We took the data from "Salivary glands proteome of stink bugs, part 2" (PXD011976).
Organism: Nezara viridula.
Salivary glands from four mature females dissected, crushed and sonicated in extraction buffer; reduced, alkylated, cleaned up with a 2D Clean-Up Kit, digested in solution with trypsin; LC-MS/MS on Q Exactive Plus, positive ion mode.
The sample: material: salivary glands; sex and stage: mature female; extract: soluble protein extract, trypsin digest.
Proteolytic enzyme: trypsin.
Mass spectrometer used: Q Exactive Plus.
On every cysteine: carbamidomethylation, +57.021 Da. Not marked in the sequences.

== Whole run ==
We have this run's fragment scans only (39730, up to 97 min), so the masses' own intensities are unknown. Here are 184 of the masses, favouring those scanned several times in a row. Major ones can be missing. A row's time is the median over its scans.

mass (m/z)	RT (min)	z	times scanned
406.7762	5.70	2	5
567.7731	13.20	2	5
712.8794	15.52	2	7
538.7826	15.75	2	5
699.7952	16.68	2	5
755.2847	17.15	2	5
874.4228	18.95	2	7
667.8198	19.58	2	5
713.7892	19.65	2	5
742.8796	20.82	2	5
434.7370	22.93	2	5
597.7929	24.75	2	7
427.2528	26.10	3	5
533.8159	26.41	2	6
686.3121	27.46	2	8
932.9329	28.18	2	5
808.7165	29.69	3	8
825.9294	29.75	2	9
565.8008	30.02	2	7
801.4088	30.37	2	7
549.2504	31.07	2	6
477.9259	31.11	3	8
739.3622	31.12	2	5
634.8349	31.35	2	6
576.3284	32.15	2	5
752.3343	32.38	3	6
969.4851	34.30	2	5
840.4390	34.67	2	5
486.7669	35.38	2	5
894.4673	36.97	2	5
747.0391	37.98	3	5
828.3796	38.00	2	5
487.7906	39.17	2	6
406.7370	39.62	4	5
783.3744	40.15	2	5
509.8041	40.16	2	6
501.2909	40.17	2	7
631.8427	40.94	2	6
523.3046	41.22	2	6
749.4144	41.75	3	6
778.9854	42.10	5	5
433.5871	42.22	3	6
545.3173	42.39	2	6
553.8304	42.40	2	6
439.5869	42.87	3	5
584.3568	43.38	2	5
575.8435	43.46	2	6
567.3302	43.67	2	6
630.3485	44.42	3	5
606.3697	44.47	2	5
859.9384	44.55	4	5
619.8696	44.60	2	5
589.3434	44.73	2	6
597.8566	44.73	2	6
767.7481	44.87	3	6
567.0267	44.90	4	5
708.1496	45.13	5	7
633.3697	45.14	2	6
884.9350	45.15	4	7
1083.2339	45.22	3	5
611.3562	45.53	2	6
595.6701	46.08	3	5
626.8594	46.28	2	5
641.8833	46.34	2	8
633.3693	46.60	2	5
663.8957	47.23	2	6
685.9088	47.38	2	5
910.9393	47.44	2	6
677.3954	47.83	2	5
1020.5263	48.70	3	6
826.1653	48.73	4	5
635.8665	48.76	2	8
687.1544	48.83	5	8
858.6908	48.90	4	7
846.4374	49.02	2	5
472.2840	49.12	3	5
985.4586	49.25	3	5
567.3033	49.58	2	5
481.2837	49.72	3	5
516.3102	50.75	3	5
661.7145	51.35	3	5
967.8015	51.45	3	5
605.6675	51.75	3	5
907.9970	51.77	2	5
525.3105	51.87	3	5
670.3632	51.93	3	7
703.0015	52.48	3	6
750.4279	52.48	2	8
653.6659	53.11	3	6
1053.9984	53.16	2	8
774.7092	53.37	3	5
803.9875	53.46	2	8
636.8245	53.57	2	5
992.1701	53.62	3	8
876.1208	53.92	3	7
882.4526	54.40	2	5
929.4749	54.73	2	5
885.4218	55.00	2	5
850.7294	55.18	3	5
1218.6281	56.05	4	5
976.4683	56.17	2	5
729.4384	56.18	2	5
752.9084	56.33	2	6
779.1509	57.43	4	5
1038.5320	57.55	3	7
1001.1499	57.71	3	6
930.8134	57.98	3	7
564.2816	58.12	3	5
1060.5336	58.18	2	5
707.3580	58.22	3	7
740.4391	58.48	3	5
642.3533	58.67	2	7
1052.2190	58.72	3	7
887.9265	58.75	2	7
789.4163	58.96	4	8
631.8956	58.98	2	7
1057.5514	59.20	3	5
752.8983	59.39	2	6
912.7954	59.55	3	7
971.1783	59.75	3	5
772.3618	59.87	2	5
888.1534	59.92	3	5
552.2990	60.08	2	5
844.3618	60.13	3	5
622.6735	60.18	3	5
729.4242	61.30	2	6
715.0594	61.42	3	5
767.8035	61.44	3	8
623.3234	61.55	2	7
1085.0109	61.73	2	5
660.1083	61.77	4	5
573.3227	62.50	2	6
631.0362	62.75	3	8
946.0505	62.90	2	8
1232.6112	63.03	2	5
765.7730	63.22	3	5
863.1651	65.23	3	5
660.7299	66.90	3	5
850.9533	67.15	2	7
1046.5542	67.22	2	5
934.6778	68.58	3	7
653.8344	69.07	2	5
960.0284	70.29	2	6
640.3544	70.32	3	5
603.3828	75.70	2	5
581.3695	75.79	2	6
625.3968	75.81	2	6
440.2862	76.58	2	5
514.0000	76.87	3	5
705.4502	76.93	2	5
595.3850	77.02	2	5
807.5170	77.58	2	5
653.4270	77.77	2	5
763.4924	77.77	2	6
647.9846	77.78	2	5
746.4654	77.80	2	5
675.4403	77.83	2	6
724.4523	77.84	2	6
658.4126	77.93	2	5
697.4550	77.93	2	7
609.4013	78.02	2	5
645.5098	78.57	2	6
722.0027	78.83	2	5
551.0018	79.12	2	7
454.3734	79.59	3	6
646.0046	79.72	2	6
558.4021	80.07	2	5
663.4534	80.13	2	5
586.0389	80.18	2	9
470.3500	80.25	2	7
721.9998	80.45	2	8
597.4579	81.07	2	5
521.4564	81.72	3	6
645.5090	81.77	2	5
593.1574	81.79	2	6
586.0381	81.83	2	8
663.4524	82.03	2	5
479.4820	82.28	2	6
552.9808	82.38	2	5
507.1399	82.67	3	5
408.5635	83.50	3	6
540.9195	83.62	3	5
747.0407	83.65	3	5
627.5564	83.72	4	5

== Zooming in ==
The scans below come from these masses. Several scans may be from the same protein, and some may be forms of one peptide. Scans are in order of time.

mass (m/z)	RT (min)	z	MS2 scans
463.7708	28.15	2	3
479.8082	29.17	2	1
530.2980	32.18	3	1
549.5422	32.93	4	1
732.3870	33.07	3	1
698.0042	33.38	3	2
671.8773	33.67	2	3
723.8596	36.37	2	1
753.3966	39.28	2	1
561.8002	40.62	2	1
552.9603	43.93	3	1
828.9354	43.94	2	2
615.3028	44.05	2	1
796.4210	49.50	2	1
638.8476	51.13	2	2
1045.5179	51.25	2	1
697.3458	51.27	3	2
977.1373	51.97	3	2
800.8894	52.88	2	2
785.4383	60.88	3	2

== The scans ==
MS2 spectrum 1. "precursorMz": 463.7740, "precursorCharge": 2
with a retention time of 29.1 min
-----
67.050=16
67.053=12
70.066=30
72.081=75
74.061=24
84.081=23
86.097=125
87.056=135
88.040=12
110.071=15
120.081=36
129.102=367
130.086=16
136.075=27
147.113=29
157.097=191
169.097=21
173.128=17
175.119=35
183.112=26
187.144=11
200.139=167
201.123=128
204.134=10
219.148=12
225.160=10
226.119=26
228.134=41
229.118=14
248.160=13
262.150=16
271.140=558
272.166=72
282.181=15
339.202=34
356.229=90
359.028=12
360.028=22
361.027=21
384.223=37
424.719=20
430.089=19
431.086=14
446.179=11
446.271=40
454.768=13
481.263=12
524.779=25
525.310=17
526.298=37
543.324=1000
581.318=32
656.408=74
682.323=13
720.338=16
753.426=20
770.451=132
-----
Fragment annotation:
175.119	y1 +R
262.150	y2 +S
446.271	y4 +AL
543.324	y5 +P
272.166	y5^2+
656.408	y6 +I
770.451	y7 +N
157.097	b2 +GV
271.140	b3 +N
384.223	b4 +I
525.310	y5-H2O
526.298	y5-NH3
753.426	y7-NH3
129.102	a2
356.229	a4
454.768	prec-H2O^2+
169.097	internal-PA
173.128	internal-LS-CO
183.112	internal-LS-H2O
200.139	internal-NI-CO
201.123	internal-LS
228.134	internal-NI
282.181	internal-IPA
70.066	immonium P
72.081	immonium V
86.097	immonium L/I
87.056	immonium N
Leading candidate: GVNIPALSR
How sure: 99%
Close rivals: none close
Protein: H(+)-transporting two-sector ATPase (NEZAVI_LOCUS10149, A0A9P0HFF8)

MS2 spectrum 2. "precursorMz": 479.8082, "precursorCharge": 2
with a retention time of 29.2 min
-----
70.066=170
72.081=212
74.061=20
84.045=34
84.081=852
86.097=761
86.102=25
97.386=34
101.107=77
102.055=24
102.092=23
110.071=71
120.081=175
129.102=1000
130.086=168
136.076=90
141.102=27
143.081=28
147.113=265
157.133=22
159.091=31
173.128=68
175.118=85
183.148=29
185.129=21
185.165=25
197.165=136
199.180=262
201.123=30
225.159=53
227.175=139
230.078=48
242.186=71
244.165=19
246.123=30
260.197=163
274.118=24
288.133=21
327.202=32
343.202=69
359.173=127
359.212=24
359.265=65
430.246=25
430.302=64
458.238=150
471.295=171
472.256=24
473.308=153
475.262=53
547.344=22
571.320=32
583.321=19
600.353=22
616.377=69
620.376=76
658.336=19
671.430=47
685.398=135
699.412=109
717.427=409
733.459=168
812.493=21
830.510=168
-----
Fragment annotation:
147.113	y1 +K
260.197	y2 +I
359.265	y3 +V
430.302	y4 +A
616.377	y5 +W
717.427	y6 +T
359.212	y6^2+
830.510	y7 +I
242.186	b2 +KI
600.353	b5 +TWA
699.412	b6 +V
812.493	b7 +I
129.102	y1-H2O
130.086	y1-NH3
225.159	b2-NH3
583.321	b5-NH3
101.107	a1
471.295	prec-NH3^2+
359.173	internal-TWA
458.238	internal-TWAV
472.256	internal-ITWA
72.081	immonium V
74.061	immonium T
84.081	immonium K-NH3
86.097	immonium L/I
159.091	immonium W
Leading candidate: KITWAVIK
How sure: 99%
Close rivals: none close
Protein: H(+)-transporting two-sector ATPase (NEZAVI_LOCUS10149, A0A9P0HFF8)

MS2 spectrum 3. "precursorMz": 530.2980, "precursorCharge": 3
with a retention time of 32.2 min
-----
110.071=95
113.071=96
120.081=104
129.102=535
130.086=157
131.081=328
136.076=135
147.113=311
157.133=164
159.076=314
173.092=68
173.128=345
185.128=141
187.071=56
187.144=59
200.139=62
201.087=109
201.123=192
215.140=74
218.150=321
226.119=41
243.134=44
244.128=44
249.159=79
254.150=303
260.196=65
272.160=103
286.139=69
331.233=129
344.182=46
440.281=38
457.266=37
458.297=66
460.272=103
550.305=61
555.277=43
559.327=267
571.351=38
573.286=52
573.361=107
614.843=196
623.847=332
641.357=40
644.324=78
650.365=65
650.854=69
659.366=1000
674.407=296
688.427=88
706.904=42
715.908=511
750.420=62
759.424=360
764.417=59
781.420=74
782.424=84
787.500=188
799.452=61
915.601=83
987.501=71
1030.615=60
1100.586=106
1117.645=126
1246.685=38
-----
Fragment annotation:
147.113	y1 +K
218.150	y2 +A
331.233	y3 +I
460.272	y4 +E
573.361	y5 +L
674.407	y6 +T
458.297	y8^2+ +KI
1030.615	y9 +D
1117.645	y10 +S
559.327	y10^2+
1246.685	y11 +E
623.847	y11^2+
659.366	y12^2+ +A
715.908	y13^2+ +L
759.424	y14^2+ +S
159.076	b2 +AS
272.160	b3 +L
129.102	y1-H2O
130.086	y1-NH3
200.139	y2-H2O
201.123	y2-NH3
614.843	y11-H2O^2+
650.365	y12-H2O^2+
650.854	y12-NH3^2+
706.904	y13-H2O^2+
750.420	y14-H2O^2+
254.150	b3-H2O
131.081	a2
157.133	internal-LA-CO
173.092	internal-AE-CO
185.128	internal-LA
187.144	internal-IT-CO
201.087	internal-AE
215.140	internal-IT
243.134	internal-LE
244.128	internal-DK
344.182	internal-TLE
457.266	internal-ITLE
Leading candidate: ASLAESDKITLEIAK
How sure: 99%
Close rivals: none close
Protein: H(+)-transporting two-sector ATPase (NEZAVI_LOCUS10149, A0A9P0HFF8)

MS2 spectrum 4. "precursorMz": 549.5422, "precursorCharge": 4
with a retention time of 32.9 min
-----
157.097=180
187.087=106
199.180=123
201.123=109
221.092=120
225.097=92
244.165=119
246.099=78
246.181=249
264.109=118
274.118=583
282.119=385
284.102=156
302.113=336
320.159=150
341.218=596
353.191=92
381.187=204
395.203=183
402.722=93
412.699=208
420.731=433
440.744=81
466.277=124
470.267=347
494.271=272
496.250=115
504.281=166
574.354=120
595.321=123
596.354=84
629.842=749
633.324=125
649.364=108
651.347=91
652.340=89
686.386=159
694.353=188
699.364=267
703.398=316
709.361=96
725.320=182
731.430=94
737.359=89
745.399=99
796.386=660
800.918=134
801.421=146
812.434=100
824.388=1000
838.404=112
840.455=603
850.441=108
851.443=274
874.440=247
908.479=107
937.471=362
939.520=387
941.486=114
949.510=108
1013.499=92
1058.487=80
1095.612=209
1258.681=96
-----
Fragment annotation:
246.181	y2 +VK
574.354	y5 +NTL
703.398	y6 +E
840.455	y7 +H
420.731	y7^2+
939.520	y8 +V
470.267	y8^2+
1095.612	y10 +GV
1258.681	y11 +Y
629.842	y11^2+
686.386	y12^2+ +L
800.918	y15^2+ +GGD
851.443	y16^2+ +T
651.347	y18^3+ +HI
699.364	y20^3+ +GS
157.097	b2 +VG
381.187	b4 +SH
494.271	b5 +I
595.321	b6 +T
652.340	b7 +G
709.361	b8 +G
824.388	b9 +D
412.699	b9^2+
937.471	b10 +L
353.191	a4
466.277	a5
221.092	internal-YG
225.097	internal-SH
264.109	internal-GSH-H2O
282.119	internal-GSH
320.159	internal-YGV
395.203	internal-GSHI
801.421	y15^2+ iso1
Leading candidate: VGSHITGGDLYGVVHENTLVK
How sure: 99%
Close rivals: none close
Protein: H(+)-transporting two-sector ATPase (NEZAVI_LOCUS10149, A0A9P0HFF8)
Further peaks fit a co-eluting peptide: DWYEYPPK (2+), giving y2 244.165, b2 302.113, y3 341.218, y4 504.281, y5 633.324, y6 796.386

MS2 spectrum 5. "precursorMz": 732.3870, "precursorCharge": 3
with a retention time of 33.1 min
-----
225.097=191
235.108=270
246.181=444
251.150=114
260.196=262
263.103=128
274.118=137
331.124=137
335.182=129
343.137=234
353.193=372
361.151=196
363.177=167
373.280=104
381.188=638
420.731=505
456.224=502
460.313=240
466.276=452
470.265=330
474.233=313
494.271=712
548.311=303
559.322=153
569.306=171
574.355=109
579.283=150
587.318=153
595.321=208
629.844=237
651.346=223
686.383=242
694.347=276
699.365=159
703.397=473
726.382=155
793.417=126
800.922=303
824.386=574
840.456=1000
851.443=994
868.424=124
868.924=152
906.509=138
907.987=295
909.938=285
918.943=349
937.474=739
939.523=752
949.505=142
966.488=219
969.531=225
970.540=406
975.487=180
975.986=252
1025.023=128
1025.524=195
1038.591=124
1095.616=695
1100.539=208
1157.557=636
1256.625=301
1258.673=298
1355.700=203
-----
Same neutral mass as scan 4, in a different charge state and at about the same time. The peaks in common include scan 4's y10, y11, y11^2+, y12^2+, y15^2+, y16^2+, y18^3+ and y20^3+.
Fragment annotation:
246.181	y2 +VK
460.313	y4 +TL
574.355	y5 +N
703.397	y6 +E
840.456	y7 +H
420.731	y7^2+
939.523	y8 +V
470.265	y8^2+
1038.591	y9 +V
1095.616	y10 +G
548.311	y10^2+
1258.673	y11 +Y
629.844	y11^2+
686.383	y12^2+ +L
800.922	y15^2+ +GGD
851.443	y16^2+ +T
907.987	y17^2+ +I
651.346	y18^3+ +H
699.365	y20^3+ +GS
381.188	b4
494.271	b5 +I
595.321	b6 +T
824.386	b9 +GGD
937.474	b10 +L
1100.539	b11 +Y
1157.557	b12 +G
579.283	b12^2+
1256.625	b13 +V
1355.700	b14 +V
868.424	b17^2+ +HEN
918.943	b18^2+ +T
975.487	b19^2+ +L
1025.023	b20^2+ +V
363.177	b4-H2O
909.938	b18-H2O^2+
966.488	b19-H2O^2+
353.193	a4
466.276	a5
726.382	prec-H2O^3+
225.097	internal-SH
251.150	internal-HI
331.124	internal-TGGD
868.924	b17^2+ iso1
975.986	b19^2+ iso1
1025.524	b20^2+ iso1
Leading candidate: VGSHITGGDLYGVVHENTLVK
How sure: 99%
Close rivals: none close
Protein: H(+)-transporting two-sector ATPase (NEZAVI_LOCUS10149, A0A9P0HFF8)

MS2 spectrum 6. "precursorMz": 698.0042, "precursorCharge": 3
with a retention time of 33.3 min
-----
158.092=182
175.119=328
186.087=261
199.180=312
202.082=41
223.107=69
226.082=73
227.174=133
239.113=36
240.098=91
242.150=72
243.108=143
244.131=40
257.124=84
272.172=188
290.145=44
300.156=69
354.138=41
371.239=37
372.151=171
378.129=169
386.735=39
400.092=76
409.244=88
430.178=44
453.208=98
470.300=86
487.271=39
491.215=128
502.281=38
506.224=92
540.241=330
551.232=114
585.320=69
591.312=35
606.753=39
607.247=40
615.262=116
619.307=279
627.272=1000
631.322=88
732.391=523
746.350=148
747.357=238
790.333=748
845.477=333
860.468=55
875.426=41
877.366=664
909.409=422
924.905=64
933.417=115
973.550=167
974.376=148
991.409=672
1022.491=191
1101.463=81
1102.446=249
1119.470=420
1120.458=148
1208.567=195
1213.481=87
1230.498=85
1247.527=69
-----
Fragment annotation:
175.119	y1 +R
290.145	y2 +D
453.208	y3 +Y
540.241	y4 +S
627.272	y5 +S
790.333	y6 +Y
877.366	y7 +S
991.409	y8 +N
1119.470	y9 +Q
1247.527	y10 +Q
933.417	y15^2+
227.174	b2 +LL
470.300	b4 +KD
585.320	b5 +D
732.391	b6 +F
845.477	b7 +L
487.271	b8^2+ +Q
158.092	y1-NH3
430.178	y7-H2O^2+
974.376	y8-NH3
1101.463	y9-H2O
1102.446	y9-NH3
551.232	y9-H2O^2+
1230.498	y10-NH3
615.262	y10-H2O^2+
924.905	y15-NH3^2+
199.180	a2
202.082	internal-NS
242.150	internal-LQ
243.108	internal-QN
244.131	internal-KD
257.124	internal-QQ
378.129	internal-DDF
491.215	internal-DDFL
506.224	internal-KDDF
Leading candidate: LLKDDFLQQNSYSSYDR
How sure: 99%
Close rivals: none close
Protein: H(+)-transporting two-sector ATPase (NEZAVI_LOCUS10149, A0A9P0HFF8)

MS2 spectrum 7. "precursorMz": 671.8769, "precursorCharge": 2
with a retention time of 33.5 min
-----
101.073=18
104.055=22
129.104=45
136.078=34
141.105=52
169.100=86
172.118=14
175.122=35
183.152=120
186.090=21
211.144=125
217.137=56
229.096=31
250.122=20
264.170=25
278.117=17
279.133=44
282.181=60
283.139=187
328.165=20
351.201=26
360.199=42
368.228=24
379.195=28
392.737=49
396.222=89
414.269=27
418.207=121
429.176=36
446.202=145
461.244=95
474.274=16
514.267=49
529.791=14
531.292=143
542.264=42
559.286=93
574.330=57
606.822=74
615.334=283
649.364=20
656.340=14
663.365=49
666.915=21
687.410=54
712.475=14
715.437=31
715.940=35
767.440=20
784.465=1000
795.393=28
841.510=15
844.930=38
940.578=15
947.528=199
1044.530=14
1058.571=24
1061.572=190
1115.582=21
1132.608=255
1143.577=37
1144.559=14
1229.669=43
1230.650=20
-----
Fragment annotation:
360.199	y3 +GQR
461.244	y4 +T
574.330	y5 +L
687.410	y6 +L
784.465	y7 +P
392.737	y7^2+
947.528	y8 +Y
1061.572	y9 +N
531.292	y9^2+
1132.608	y10 +A
1229.669	y11 +P
615.334	y11^2+
211.144	b2 +LP
282.181	b3 +A
396.222	b4 +N
559.286	b5 +Y
656.340	b6 +P
767.440	y7-NH3
1115.582	y10-NH3
606.822	y11-NH3^2+
264.170	b3-H2O
379.195	b4-NH3
542.264	b5-NH3
368.228	a4
663.365	prec-NH3^2+
283.139	internal-PAN
446.202	internal-PANY
136.078	immonium Y
Leading candidate: LPANYPLLTGQR
How sure: 99%
Close rivals: none close
Protein: H(+)-transporting two-sector ATPase (NEZAVI_LOCUS10149, A0A9P0HFF8)

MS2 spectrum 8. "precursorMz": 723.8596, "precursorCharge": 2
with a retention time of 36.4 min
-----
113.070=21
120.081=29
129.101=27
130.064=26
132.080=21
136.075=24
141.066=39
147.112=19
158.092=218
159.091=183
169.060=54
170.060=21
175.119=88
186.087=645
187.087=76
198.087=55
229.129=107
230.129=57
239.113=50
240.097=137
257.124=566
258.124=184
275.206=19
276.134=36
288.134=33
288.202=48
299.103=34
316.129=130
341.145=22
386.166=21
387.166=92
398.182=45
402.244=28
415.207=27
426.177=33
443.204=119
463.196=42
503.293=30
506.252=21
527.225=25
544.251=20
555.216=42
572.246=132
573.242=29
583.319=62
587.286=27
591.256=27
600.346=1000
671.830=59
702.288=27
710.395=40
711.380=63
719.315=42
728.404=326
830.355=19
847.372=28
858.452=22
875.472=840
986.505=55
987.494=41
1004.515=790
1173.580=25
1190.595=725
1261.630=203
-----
Fragment annotation:
175.119	y1 +R
288.202	y2 +I
402.244	y3 +N
503.293	y4 +T
600.346	y5 +P
728.404	y6 +Q
875.472	y7 +F
1004.515	y8 +E
1190.595	y9 +W
1261.630	y10 +A
186.087	b2 +NA
257.124	b3 +A
443.204	b4 +W
572.246	b5 +E
719.315	b6 +F
847.372	b7 +Q
583.319	y5-NH3
710.395	y6-H2O
711.380	y6-NH3
858.452	y7-NH3
986.505	y8-H2O
987.494	y8-NH3
587.286	y9-NH3^2+
169.060	b2-NH3
239.113	b3-H2O
240.097	b3-NH3
426.177	b4-NH3
555.216	b5-NH3
702.288	b6-NH3
158.092	a2
229.129	a3
415.207	a4
544.251	a5
230.129	internal-AW-CO
258.124	internal-AW
276.134	internal-FQ
288.134	internal-WE-CO
316.129	internal-WE
387.166	internal-AWE
463.196	internal-WEF
591.256	internal-WEFQ
120.081	immonium F
159.091	immonium W
Leading candidate: NAAWEFQPTNIR
How sure: 99%
Close rivals: none close
Protein: H(+)-transporting two-sector ATPase (NEZAVI_LOCUS10149, A0A9P0HFF8)

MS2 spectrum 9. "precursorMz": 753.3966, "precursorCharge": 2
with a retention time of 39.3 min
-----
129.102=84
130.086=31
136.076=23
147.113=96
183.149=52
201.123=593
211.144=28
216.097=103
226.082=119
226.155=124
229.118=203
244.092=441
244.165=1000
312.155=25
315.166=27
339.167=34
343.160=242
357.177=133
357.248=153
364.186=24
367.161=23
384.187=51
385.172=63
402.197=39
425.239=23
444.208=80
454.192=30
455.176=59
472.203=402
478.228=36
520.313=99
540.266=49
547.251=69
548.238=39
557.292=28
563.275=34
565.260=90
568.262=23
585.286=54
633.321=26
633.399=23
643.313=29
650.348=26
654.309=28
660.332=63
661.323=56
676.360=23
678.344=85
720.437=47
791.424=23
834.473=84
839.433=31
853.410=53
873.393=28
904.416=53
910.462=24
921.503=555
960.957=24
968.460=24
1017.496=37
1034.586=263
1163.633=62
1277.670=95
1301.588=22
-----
Fragment annotation:
147.113	y1 +K
244.165	y2 +P
357.248	y3 +I
520.313	y4 +Y
633.399	y5 +I
834.473	y7 +NS
921.503	y8 +S
1034.586	y9 +I
1163.633	y10 +E
1277.670	y11 +N
229.118	b2 +DI
343.160	b3 +N
472.203	b4 +E
585.286	b5 +I
873.393	b8 +SNS
129.102	y1-H2O
130.086	y1-NH3
226.155	y2-H2O
454.192	b4-H2O
455.176	b4-NH3
568.262	b5-NH3
654.309	b6-H2O
968.460	b9-H2O
201.123	a2
315.166	a3
444.208	a4
557.292	a5
183.149	internal-IP-CO
211.144	internal-IP
216.097	internal-NE-CO
226.082	internal-NE-H2O
244.092	internal-NE
339.167	internal-INE-H2O
357.177	internal-INE
364.186	internal-SIY
402.197	internal-ISNS
478.228	internal-NSIY
136.076	immonium Y
Leading candidate: DINEISNSIYIPK
How sure: 99%
Close rivals: none close
Protein: H(+)-transporting two-sector ATPase (NEZAVI_LOCUS10149, A0A9P0HFF8)

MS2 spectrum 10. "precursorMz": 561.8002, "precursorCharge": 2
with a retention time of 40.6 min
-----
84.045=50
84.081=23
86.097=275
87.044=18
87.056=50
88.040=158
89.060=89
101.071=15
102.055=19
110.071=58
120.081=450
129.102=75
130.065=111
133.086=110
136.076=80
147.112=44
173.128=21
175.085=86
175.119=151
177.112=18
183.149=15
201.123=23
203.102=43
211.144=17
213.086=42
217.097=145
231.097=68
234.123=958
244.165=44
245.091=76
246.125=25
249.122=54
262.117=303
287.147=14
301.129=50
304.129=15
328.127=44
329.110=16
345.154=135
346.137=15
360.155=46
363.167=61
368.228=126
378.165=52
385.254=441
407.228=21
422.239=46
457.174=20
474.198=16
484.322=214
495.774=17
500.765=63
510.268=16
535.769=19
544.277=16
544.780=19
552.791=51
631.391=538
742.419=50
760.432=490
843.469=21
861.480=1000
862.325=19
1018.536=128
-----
Fragment annotation:
175.119	y1 +R
385.254	y3 +PL
484.322	y4 +V
631.391	y5 +F
760.432	y6 +E
861.480	y7 +T
262.117	b2 +NF
363.167	b3 +T
368.228	y3-NH3
742.419	y6-H2O
843.469	y7-H2O
422.239	y7-H2O^2+
495.774	y8-H2O^2+
245.091	b2-NH3
345.154	b3-H2O
346.137	b3-NH3
474.198	b4-H2O
87.056	a1
234.123	a2
552.791	prec-H2O^2+
183.149	internal-PL-CO
203.102	internal-TE-CO
211.144	internal-PL
213.086	internal-TE-H2O
231.097	internal-TE
249.122	internal-FT
360.155	internal-FTE-H2O
378.165	internal-FTE
84.045	immonium E-H2O
86.097	immonium L/I
102.055	immonium E
120.081	immonium F
Leading candidate: NFTEFVPLR
How sure: 99%
Close rivals: none close
Protein: H(+)-transporting two-sector ATPase (NEZAVI_LOCUS10149, A0A9P0HFF8)

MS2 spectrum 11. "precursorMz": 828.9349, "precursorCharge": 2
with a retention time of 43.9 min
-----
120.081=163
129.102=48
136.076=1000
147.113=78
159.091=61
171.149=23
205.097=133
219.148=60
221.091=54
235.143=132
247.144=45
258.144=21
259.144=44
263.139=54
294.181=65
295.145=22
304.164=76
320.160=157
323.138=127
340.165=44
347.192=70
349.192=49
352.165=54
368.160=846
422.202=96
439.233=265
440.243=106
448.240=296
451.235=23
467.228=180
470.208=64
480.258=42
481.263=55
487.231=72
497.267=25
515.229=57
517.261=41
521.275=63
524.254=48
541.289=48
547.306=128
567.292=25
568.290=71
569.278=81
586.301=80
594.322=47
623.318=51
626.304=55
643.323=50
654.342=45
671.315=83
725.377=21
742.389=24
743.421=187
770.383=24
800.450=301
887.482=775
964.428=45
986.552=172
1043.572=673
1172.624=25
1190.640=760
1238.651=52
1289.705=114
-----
Fragment annotation:
147.113	y1 +K
347.192	y3 +AE
448.240	y4 +T
547.306	y5 +V
800.450	y8 +GPV
887.482	y9 +S
986.552	y10 +V
1043.572	y11 +G
1190.640	y12 +F
1289.705	y13 +V
205.097	b2 +FG
368.160	b3 +Y
467.228	b4 +V
671.315	b6 +FG
770.383	b7 +V
129.102	y1-H2O
258.144	y2-H2O
1172.624	y12-H2O
340.165	a3
439.233	a4
643.323	a6
742.389	a7
219.148	internal-VF-CO
221.091	internal-GY
235.143	internal-YV-CO
247.144	internal-VF
263.139	internal-YV
304.164	internal-VFG
320.160	internal-GYV
120.081	immonium F
136.076	immonium Y
Leading candidate: FGYVFGVSGPVVTAEK
How sure: 99%
Close rivals: none close
Protein: H(+)-transporting two-sector ATPase (NEZAVI_LOCUS10149, A0A9P0HFF8)

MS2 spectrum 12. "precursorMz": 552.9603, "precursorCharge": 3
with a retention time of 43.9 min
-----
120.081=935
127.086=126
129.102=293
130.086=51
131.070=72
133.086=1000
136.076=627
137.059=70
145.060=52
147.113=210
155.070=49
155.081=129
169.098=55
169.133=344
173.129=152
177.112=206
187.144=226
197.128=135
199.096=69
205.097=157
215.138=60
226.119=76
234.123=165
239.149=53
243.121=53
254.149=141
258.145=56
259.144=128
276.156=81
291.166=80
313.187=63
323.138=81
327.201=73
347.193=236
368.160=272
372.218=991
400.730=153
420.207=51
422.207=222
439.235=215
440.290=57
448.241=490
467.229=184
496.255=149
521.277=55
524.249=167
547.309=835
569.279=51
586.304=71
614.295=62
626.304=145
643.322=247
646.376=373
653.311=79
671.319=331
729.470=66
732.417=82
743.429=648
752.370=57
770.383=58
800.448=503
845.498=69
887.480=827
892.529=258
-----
Same neutral mass as scan 11, at another charge and at about the same time. Recurring here: that scan's b6, b7, y1, y3, y4, y5, y8 and y9.
Fragment annotation:
147.113	y1 +K
276.156	y2 +E
347.193	y3 +A
448.241	y4 +T
547.309	y5 +V
646.376	y6 +V
743.429	y7 +P
372.218	y7^2+
800.448	y8 +G
400.730	y8^2+
887.480	y9 +S
205.097	b2 +FG
368.160	b3 +Y
467.229	b4 +V
614.295	b5 +F
671.319	b6 +G
770.383	b7 +V
129.102	y1-H2O
130.086	y1-NH3
258.145	y2-H2O
653.311	b6-H2O
752.370	b7-H2O
439.235	a4
586.304	a5
643.322	a6
127.086	internal-GP-CO
145.060	internal-SG
155.081	internal-GP
169.133	internal-PV-CO
197.128	internal-PV
254.149	internal-GPV
120.081	immonium F
136.076	immonium Y
Leading candidate: FGYVFGVSGPVVTAEK
How sure: 99%
Close rivals: none close
Protein: H(+)-transporting two-sector ATPase (NEZAVI_LOCUS10149, A0A9P0HFF8)

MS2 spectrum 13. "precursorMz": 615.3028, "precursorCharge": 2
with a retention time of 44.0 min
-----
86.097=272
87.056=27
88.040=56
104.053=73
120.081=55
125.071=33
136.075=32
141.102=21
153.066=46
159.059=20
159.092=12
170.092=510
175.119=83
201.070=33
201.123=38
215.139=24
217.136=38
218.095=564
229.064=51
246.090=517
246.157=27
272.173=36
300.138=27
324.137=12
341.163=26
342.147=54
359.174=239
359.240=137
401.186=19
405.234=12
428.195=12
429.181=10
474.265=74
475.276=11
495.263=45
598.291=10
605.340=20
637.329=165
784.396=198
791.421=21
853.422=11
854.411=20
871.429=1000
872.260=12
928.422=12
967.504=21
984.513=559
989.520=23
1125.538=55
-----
Fragment annotation:
175.119	y1 +R
246.157	y2 +A
359.240	y3 +L
474.265	y4 +D
637.329	y5 +Y
784.396	y6 +F
871.429	y7 +S
984.513	y8 +I
246.090	b2 +NM
359.174	b3 +I
853.422	y7-H2O
229.064	b2-NH3
341.163	b3-H2O
342.147	b3-NH3
428.195	b4-H2O
429.181	b4-NH3
87.056	a1
218.095	a2
201.123	internal-IS
86.097	immonium L/I
88.040	immonium D
104.053	immonium M
120.081	immonium F
136.075	immonium Y
Leading candidate: NMISFYDLAR
How sure: 99%
Close rivals: none close
Protein: H(+)-transporting two-sector ATPase (NEZAVI_LOCUS10149, A0A9P0HFF8)

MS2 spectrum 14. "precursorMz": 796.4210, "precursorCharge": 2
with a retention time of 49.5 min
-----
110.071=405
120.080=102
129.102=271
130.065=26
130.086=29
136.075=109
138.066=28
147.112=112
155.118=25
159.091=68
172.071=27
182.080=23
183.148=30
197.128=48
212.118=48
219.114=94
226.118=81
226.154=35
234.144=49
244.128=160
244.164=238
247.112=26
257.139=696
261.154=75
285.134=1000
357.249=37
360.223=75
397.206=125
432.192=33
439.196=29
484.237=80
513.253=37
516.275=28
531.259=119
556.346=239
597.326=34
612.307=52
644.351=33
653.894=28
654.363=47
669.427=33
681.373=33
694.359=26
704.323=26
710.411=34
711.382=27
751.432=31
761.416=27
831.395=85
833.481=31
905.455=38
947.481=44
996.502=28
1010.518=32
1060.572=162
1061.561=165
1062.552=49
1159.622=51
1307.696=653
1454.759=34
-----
Fragment annotation:
147.112	y1 +K
234.144	y2 +S
397.206	y3 +Y
484.237	y4 +S
597.326	y5 +I
710.411	y6 +L
1010.518	y8 +NW
1307.696	y11 +PSI
654.363	y11^2+
1454.759	y12 +F
285.134	b2 +HF
129.102	y1-H2O
130.086	y1-NH3
257.139	a2
711.382	internal-PSINWL
110.071	immonium H
120.080	immonium F
136.075	immonium Y
159.091	immonium W
Leading candidate: HFPSINWLISYSK
How sure: 99%
Close rivals: none close
Protein: H(+)-transporting two-sector ATPase (NEZAVI_LOCUS10149, A0A9P0HFF8)

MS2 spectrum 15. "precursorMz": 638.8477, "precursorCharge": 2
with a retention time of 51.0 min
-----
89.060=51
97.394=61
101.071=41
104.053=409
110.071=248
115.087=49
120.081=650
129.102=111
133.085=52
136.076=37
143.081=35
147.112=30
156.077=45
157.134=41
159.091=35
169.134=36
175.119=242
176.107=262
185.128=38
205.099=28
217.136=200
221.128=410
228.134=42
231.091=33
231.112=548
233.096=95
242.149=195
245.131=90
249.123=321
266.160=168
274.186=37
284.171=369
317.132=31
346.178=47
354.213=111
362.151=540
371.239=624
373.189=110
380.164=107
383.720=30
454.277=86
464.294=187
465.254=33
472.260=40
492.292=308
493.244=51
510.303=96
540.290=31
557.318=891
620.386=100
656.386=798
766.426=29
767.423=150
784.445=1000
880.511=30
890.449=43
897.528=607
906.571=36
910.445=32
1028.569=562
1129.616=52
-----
Fragment annotation:
175.119	y1 +R
274.186	y2 +V
371.239	y3 +P
557.318	y4 +W
656.386	y5 +V
784.445	y6 +Q
897.528	y7 +L
1028.569	y8 +M
1129.616	y9 +T
249.123	b2 +FT
380.164	b3 +M
493.244	b4 +L
354.213	y3-NH3
540.290	y4-NH3
767.423	y6-NH3
231.112	b2-H2O
362.151	b3-H2O
221.128	a2
465.254	a4
205.099	internal-TM-CO
217.136	internal-ML-CO
228.134	internal-QV
233.096	internal-TM
242.149	internal-LQ
245.131	internal-ML
346.178	internal-TML
373.189	internal-MLQ
472.260	internal-MLQV
101.071	immonium Q
104.053	immonium M
120.081	immonium F
159.091	immonium W
Leading candidate: FTMLQVWPVR
How sure: 99%
Close rivals: none close
Protein: H(+)-transporting two-sector ATPase (NEZAVI_LOCUS10149, A0A9P0HFF8)

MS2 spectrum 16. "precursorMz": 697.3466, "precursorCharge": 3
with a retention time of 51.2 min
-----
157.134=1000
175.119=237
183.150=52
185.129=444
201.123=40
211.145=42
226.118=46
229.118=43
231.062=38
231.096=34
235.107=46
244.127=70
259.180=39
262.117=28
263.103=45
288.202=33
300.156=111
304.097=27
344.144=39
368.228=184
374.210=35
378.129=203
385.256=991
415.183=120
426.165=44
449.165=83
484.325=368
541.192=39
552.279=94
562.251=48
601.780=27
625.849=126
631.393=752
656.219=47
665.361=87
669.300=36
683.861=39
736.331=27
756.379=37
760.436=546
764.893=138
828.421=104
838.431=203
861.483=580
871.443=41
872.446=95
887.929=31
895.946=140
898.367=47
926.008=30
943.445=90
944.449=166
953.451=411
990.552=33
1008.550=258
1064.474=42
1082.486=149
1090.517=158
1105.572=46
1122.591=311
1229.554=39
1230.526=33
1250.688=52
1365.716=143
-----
Compared with scan 10, the neutral mass is about 967.43 Da heavier. Recurring here: scan 10's y1, y3, y4, y5, y6 and y7. Shifted by that mass: scan 10's b2 to 1229.554 (b10 here).
Fragment annotation:
175.119	y1 +R
288.202	y2 +L
385.256	y3 +P
484.325	y4 +V
631.393	y5 +F
760.436	y6 +E
861.483	y7 +T
1008.550	y8 +F
1122.591	y9 +N
1250.688	y10 +K
625.849	y10^2+
1365.716	y11 +D
764.893	y12^2+ +Y
838.431	y13^2+ +F
895.946	y14^2+ +D
953.451	y15^2+ +D
185.129	b2 +AL
300.156	b3 +D
415.183	b4 +D
562.251	b5 +F
1082.486	b9
1229.554	b10 +F
368.228	y3-NH3
1105.572	y9-NH3
756.379	y12-NH3^2+
944.449	y15-H2O^2+
1064.474	b9-H2O
157.134	a2
183.150	internal-PL-CO
201.123	internal-LD-CO
211.145	internal-PL
229.118	internal-LD
231.062	internal-DD
231.096	internal-TE
235.107	internal-DF-CO
244.127	internal-DK
262.117	internal-NF
263.103	internal-DF
344.144	internal-LDD
378.129	internal-DDF
426.165	internal-DFY
541.192	internal-DDFY
Leading candidate: ALDDFYDKNFTEFVPLR
How sure: 99%
Close rivals: none close
Protein: H(+)-transporting two-sector ATPase (NEZAVI_LOCUS10149, A0A9P0HFF8)

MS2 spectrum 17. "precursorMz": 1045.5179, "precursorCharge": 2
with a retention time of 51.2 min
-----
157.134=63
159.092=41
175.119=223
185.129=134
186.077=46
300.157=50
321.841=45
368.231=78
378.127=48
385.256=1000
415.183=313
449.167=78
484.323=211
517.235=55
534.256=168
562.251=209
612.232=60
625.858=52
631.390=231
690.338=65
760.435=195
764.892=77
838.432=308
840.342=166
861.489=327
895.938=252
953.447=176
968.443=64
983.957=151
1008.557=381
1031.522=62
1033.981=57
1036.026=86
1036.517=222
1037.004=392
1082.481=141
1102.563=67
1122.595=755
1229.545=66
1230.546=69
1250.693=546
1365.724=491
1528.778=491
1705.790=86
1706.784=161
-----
The same neutral mass as scan 16, in a different charge state and at about the same time. The peaks in common include scan 16's y9, y10, y10^2+, y11, y12^2+, y13^2+, y14^2+ and y15^2+.
Fragment annotation:
175.119	y1 +R
385.256	y3 +PL
484.323	y4 +V
631.390	y5 +F
760.435	y6 +E
861.489	y7 +T
1008.557	y8 +F
1122.595	y9 +N
1250.693	y10 +K
625.858	y10^2+
1365.724	y11 +D
1528.778	y12 +Y
764.892	y12^2+
838.432	y13^2+ +F
895.938	y14^2+ +D
953.447	y15^2+ +D
185.129	b2 +AL
300.157	b3 +D
415.183	b4 +D
562.251	b5 +F
840.342	b7 +YD
968.443	b8 +K
1082.481	b9 +N
1229.545	b10 +F
1705.790	b14
368.231	y3-NH3
157.134	a2
534.256	a5
1036.517	prec-H2O^2+
1037.004	prec-NH3^2+
378.127	internal-DDF
1230.546	b10 iso1
1706.784	b14 iso1
Leading candidate: ALDDFYDKNFTEFVPLR
How sure: 99%
Close rivals: none close
Protein: H(+)-transporting two-sector ATPase (NEZAVI_LOCUS10149, A0A9P0HFF8)

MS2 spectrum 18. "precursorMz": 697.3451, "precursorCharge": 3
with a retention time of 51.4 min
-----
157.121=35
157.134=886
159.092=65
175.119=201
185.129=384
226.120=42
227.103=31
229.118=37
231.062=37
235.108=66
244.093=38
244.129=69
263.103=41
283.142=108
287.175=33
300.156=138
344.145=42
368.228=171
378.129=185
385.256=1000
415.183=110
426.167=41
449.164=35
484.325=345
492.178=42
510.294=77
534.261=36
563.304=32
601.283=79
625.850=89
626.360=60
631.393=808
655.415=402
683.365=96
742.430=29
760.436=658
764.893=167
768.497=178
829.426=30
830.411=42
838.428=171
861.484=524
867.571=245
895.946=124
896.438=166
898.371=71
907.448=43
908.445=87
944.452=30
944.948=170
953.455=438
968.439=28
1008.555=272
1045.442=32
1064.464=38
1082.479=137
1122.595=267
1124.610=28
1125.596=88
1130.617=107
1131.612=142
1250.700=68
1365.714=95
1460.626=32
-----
The same precursor as scan 16 and at about the same time. The peaks in common include that scan's y9, y10, y10^2+, y11, y12^2+, y13^2+, y14^2+ and y15^2+.
Fragment annotation:
175.119	y1 +R
385.256	y3 +PL
484.325	y4 +V
631.393	y5 +F
760.436	y6 +E
861.484	y7 +T
1008.555	y8 +F
1122.595	y9 +N
1250.700	y10 +K
625.850	y10^2+
1365.714	y11 +D
683.365	y11^2+
764.893	y12^2+ +Y
838.428	y13^2+ +F
895.946	y14^2+ +D
953.455	y15^2+ +D
185.129	b2 +AL
300.156	b3 +D
415.183	b4 +D
968.439	b8
1082.479	b9 +N
368.228	y3-NH3
742.430	y6-H2O
829.426	y13-H2O^2+
944.452	y15-H2O^2+
944.948	y15-NH3^2+
1064.464	b9-H2O
157.134	a2
229.118	internal-LD
231.062	internal-DD
235.108	internal-DF-CO
244.129	internal-DK
263.103	internal-DF
344.145	internal-LDD
378.129	internal-DDF
426.167	internal-DFY
Leading candidate: ALDDFYDKNFTEFVPLR
How sure: 99%
Close rivals: none close
Protein: H(+)-transporting two-sector ATPase (NEZAVI_LOCUS10149, A0A9P0HFF8)

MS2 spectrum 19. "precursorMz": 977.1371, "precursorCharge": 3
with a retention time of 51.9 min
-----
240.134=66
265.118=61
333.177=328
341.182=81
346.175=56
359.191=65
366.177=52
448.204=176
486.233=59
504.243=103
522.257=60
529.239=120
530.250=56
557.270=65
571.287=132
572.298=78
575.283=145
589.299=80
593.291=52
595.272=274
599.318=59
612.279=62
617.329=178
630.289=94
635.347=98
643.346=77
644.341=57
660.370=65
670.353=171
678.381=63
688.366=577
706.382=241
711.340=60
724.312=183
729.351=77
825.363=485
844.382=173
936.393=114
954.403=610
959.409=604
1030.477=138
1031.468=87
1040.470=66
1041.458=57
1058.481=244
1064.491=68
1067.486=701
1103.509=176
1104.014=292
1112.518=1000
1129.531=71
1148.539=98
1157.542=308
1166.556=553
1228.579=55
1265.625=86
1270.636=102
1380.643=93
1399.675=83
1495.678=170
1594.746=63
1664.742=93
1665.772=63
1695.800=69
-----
Fragment annotation:
333.177	y3 +GEK
448.204	y4 +D
595.272	y5 +F
724.312	y6 +E
825.363	y7 +T
954.403	y8 +E
1067.486	y9 +L
1166.556	y10 +V
1265.625	y11 +V
1380.643	y12 +D
1495.678	y13 +D
1594.746	y14 +V
1695.800	y15 +T
1112.518	y20^2+
359.191	b4
522.257	b5 +Y
706.382	b7 +LA
936.393	y8-H2O
1148.539	y10-H2O
1103.509	y20-H2O^2+
1104.014	y20-NH3^2+
240.134	b3-H2O
341.182	b4-H2O
504.243	b5-H2O
617.329	b6-H2O
688.366	b7-H2O
678.381	a7
265.118	internal-TY
366.177	internal-PPGN
529.239	internal-PPGNY
630.289	internal-PPGNYT
Leading candidate: GTVTYLAPPGNYTVDDVVLETEFDGEK
How sure: 99%
Close rivals: none close
Protein: H(+)-transporting two-sector ATPase (NEZAVI_LOCUS10149, A0A9P0HFF8)

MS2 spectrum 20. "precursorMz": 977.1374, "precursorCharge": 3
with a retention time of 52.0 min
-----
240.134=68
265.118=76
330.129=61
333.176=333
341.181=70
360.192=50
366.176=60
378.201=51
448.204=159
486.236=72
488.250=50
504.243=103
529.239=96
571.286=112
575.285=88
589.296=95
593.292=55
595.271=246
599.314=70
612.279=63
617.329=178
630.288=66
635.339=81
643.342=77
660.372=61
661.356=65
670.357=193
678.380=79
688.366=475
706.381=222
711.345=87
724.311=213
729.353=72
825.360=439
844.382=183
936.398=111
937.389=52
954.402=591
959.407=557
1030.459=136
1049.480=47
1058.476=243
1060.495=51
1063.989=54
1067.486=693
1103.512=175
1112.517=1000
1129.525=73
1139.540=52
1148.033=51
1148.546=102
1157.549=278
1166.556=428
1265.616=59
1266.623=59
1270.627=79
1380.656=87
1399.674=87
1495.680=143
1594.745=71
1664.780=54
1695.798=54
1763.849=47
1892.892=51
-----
The same precursor as scan 19 and at about the same time. The peaks in common include scan 19's y9, y10, y11, y12, y13, y14, y15 and y20^2+.
Fragment annotation:
333.176	y3 +GEK
448.204	y4 +D
595.271	y5 +F
724.311	y6 +E
825.360	y7 +T
954.402	y8 +E
1067.486	y9 +L
1166.556	y10 +V
1265.616	y11 +V
1380.656	y12 +D
1495.680	y13 +D
1594.745	y14 +V
1695.798	y15 +T
1063.989	y19^2+
1112.517	y20^2+ +P
1148.033	y21^2+ +A
635.339	b6
706.381	b7 +A
1664.780	b16
1763.849	b17 +V
936.398	y8-H2O
1049.480	y9-H2O
1148.546	y10-H2O
1103.512	y20-H2O^2+
240.134	b3-H2O
341.181	b4-H2O
504.243	b5-H2O
617.329	b6-H2O
688.366	b7-H2O
678.380	a7
265.118	internal-TY
330.129	internal-VDD
360.192	internal-TYL-H2O
366.176	internal-PPGN
378.201	internal-TYL
529.239	internal-PPGNY
630.288	internal-PPGNYT
1266.623	y11 iso1
Leading candidate: GTVTYLAPPGNYTVDDVVLETEFDGEK
How sure: 99%
Close rivals: none close
Protein: H(+)-transporting two-sector ATPase (NEZAVI_LOCUS10149, A0A9P0HFF8)

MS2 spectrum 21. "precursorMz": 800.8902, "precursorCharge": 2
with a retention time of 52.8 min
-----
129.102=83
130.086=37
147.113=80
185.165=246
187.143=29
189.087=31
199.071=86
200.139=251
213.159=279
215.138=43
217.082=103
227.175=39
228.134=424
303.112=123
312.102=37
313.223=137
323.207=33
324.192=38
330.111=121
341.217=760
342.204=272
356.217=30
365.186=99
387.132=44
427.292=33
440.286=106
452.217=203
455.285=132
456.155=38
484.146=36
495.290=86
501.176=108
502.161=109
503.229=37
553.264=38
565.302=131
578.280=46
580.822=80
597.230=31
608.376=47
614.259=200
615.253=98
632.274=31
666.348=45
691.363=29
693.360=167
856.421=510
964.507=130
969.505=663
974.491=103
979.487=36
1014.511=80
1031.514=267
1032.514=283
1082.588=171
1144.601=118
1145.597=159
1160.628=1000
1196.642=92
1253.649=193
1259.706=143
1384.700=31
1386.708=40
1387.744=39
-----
Fragment annotation:
147.113	y1 +K
365.186	y3 +SM
452.217	y4 +S
565.302	y5 +L
693.360	y6 +Q
856.421	y7 +Y
969.505	y8 +L
1082.588	y9 +I
1196.642	y10 +N
1253.649	y11 +G
1384.700	y12 +M
217.082	b2 +ES
632.274	b6
129.102	y1-H2O
130.086	y1-NH3
199.071	b2-H2O
330.111	b3-H2O
387.132	b4-H2O
501.176	b5-H2O
502.161	b5-NH3
614.259	b6-H2O
189.087	a2
303.112	internal-MGN
341.217	internal-NIL
Leading candidate: ESMGNILYQLSSMK
How sure: 99%
Close rivals: none close
Protein: H(+)-transporting two-sector ATPase (NEZAVI_LOCUS10149, A0A9P0HFF8)

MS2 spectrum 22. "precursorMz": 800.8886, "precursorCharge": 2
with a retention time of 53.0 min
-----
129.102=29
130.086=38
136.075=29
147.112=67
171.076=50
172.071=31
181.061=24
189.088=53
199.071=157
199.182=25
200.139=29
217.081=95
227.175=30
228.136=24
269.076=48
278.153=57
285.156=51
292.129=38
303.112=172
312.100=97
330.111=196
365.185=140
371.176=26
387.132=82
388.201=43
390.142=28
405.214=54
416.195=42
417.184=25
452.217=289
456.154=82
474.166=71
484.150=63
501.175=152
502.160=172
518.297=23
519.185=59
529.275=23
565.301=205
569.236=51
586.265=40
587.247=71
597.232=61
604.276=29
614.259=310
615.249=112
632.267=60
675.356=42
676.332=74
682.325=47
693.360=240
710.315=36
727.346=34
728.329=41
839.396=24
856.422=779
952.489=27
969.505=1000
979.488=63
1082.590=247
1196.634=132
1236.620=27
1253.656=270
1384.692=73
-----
The same precursor as scan 21 and at about the same time. Shared peaks include scan 21's y5, y6, y7, y8, y9, y10, y11 and y12.
Fragment annotation:
147.112	y1 +K
278.153	y2 +M
365.185	y3 +S
452.217	y4 +S
565.301	y5 +L
693.360	y6 +Q
856.422	y7 +Y
969.505	y8 +L
1082.590	y9 +I
1196.634	y10 +N
1253.656	y11 +G
1384.692	y12 +M
217.081	b2 +ES
519.185	b5 +MGN
632.267	b6 +I
129.102	y1-H2O
130.086	y1-NH3
676.332	y6-NH3
839.396	y7-NH3
1236.620	y11-NH3
199.071	b2-H2O
330.111	b3-H2O
387.132	b4-H2O
501.175	b5-H2O
502.160	b5-NH3
614.259	b6-H2O
615.249	b6-NH3
727.346	b7-H2O
728.329	b7-NH3
189.088	a2
604.276	a6
172.071	internal-GN
199.182	internal-IL-CO
200.139	internal-NI-CO
227.175	internal-IL
228.136	internal-NI
285.156	internal-GNI
292.129	internal-YQ
303.112	internal-MGN
390.142	internal-SMGN
405.214	internal-LYQ
416.195	internal-MGNI
518.297	internal-ILYQ
136.075	immonium Y
Leading candidate: ESMGNILYQLSSMK
How sure: 99%
Close rivals: none close
Protein: H(+)-transporting two-sector ATPase (NEZAVI_LOCUS10149, A0A9P0HFF8)

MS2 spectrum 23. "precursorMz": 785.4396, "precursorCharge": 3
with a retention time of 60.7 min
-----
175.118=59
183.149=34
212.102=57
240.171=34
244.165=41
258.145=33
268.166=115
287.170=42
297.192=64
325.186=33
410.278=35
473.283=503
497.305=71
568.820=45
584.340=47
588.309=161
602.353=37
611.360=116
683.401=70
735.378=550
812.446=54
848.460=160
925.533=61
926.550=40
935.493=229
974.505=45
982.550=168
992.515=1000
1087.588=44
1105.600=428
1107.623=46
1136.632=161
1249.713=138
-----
Fragment annotation:
175.118	y1 +R
473.283	y4 +GIQ
588.309	y5 +D
735.378	y6 +F
848.460	y7 +I
935.493	y8 +S
992.515	y9 +G
1105.600	y10 +L
287.170	b3 +TGK
497.305	b5 +PL
584.340	b6 +S
683.401	b7 +V
812.446	b8 +E
925.533	b9 +L
982.550	b10 +G
1136.632	b12 +PG
568.820	b12^2+
1249.713	b13 +I
974.505	y9-H2O
1087.588	y10-H2O
212.102	internal-GPG
258.145	internal-LGS
268.166	internal-LGP
325.186	internal-LGPG
Leading candidate: TGKPLSVELGPGILGSIFDGIQR
How sure: 99%
Close rivals: none close
Protein: H(+)-transporting two-sector ATPase (NEZAVI_LOCUS10149, A0A9P0HFF8)

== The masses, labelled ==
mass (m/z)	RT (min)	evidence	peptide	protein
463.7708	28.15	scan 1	GVNIPALSR	H(+)-transporting two-sector ATPase (A0A9P0HFF8)
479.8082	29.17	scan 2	KITWAVIK	H(+)-transporting two-sector ATPase (A0A9P0HFF8)
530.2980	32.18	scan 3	ASLAESDKITLEIAK	H(+)-transporting two-sector ATPase (A0A9P0HFF8)
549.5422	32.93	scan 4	VGSHITGGDLYGVVHENTLVK	H(+)-transporting two-sector ATPase (A0A9P0HFF8)
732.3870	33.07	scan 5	VGSHITGGDLYGVVHENTLVK	H(+)-transporting two-sector ATPase (A0A9P0HFF8)
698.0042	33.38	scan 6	LLKDDFLQQNSYSSYDR	H(+)-transporting two-sector ATPase (A0A9P0HFF8)
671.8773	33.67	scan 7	LPANYPLLTGQR	H(+)-transporting two-sector ATPase (A0A9P0HFF8)
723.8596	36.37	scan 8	NAAWEFQPTNIR	H(+)-transporting two-sector ATPase (A0A9P0HFF8)
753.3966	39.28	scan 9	DINEISNSIYIPK	H(+)-transporting two-sector ATPase (A0A9P0HFF8)
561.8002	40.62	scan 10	NFTEFVPLR	H(+)-transporting two-sector ATPase (A0A9P0HFF8)
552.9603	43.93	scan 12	FGYVFGVSGPVVTAEK	H(+)-transporting two-sector ATPase (A0A9P0HFF8)
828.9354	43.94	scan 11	FGYVFGVSGPVVTAEK	H(+)-transporting two-sector ATPase (A0A9P0HFF8)
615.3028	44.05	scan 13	NMISFYDLAR	H(+)-transporting two-sector ATPase (A0A9P0HFF8)
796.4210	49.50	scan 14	HFPSINWLISYSK	H(+)-transporting two-sector ATPase (A0A9P0HFF8)
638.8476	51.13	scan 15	FTMLQVWPVR	H(+)-transporting two-sector ATPase (A0A9P0HFF8)
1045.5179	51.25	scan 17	ALDDFYDKNFTEFVPLR	H(+)-transporting two-sector ATPase (A0A9P0HFF8)
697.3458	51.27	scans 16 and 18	ALDDFYDKNFTEFVPLR	H(+)-transporting two-sector ATPase (A0A9P0HFF8)
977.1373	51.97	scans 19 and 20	GTVTYLAPPGNYTVDDVVLETEFDGEK	H(+)-transporting two-sector ATPase (A0A9P0HFF8)
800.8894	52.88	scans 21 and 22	ESMGNILYQLSSMK	H(+)-transporting two-sector ATPase (A0A9P0HFF8)
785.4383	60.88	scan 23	TGKPLSVELGPGILGSIFDGIQR	H(+)-transporting two-sector ATPase (A0A9P0HFF8)

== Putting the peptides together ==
- Scans 1, 2, 3, 4, 5, 6, 7, 8, 9, 10, 11, 12, 13, 14, 15, 16, 17, 18, 19, 20, 21, 22 and 23: 17 peptides of H(+)-transporting two-sector ATPase (NEZAVI_LOCUS10149, A0A9P0HFF8). These scans cover residues 15-30, 79-101, 105-159, 170-196, 199-208, 217-228, 440-452, 456-472, 495-526, 539-548 and 560-581 of its 613 residues.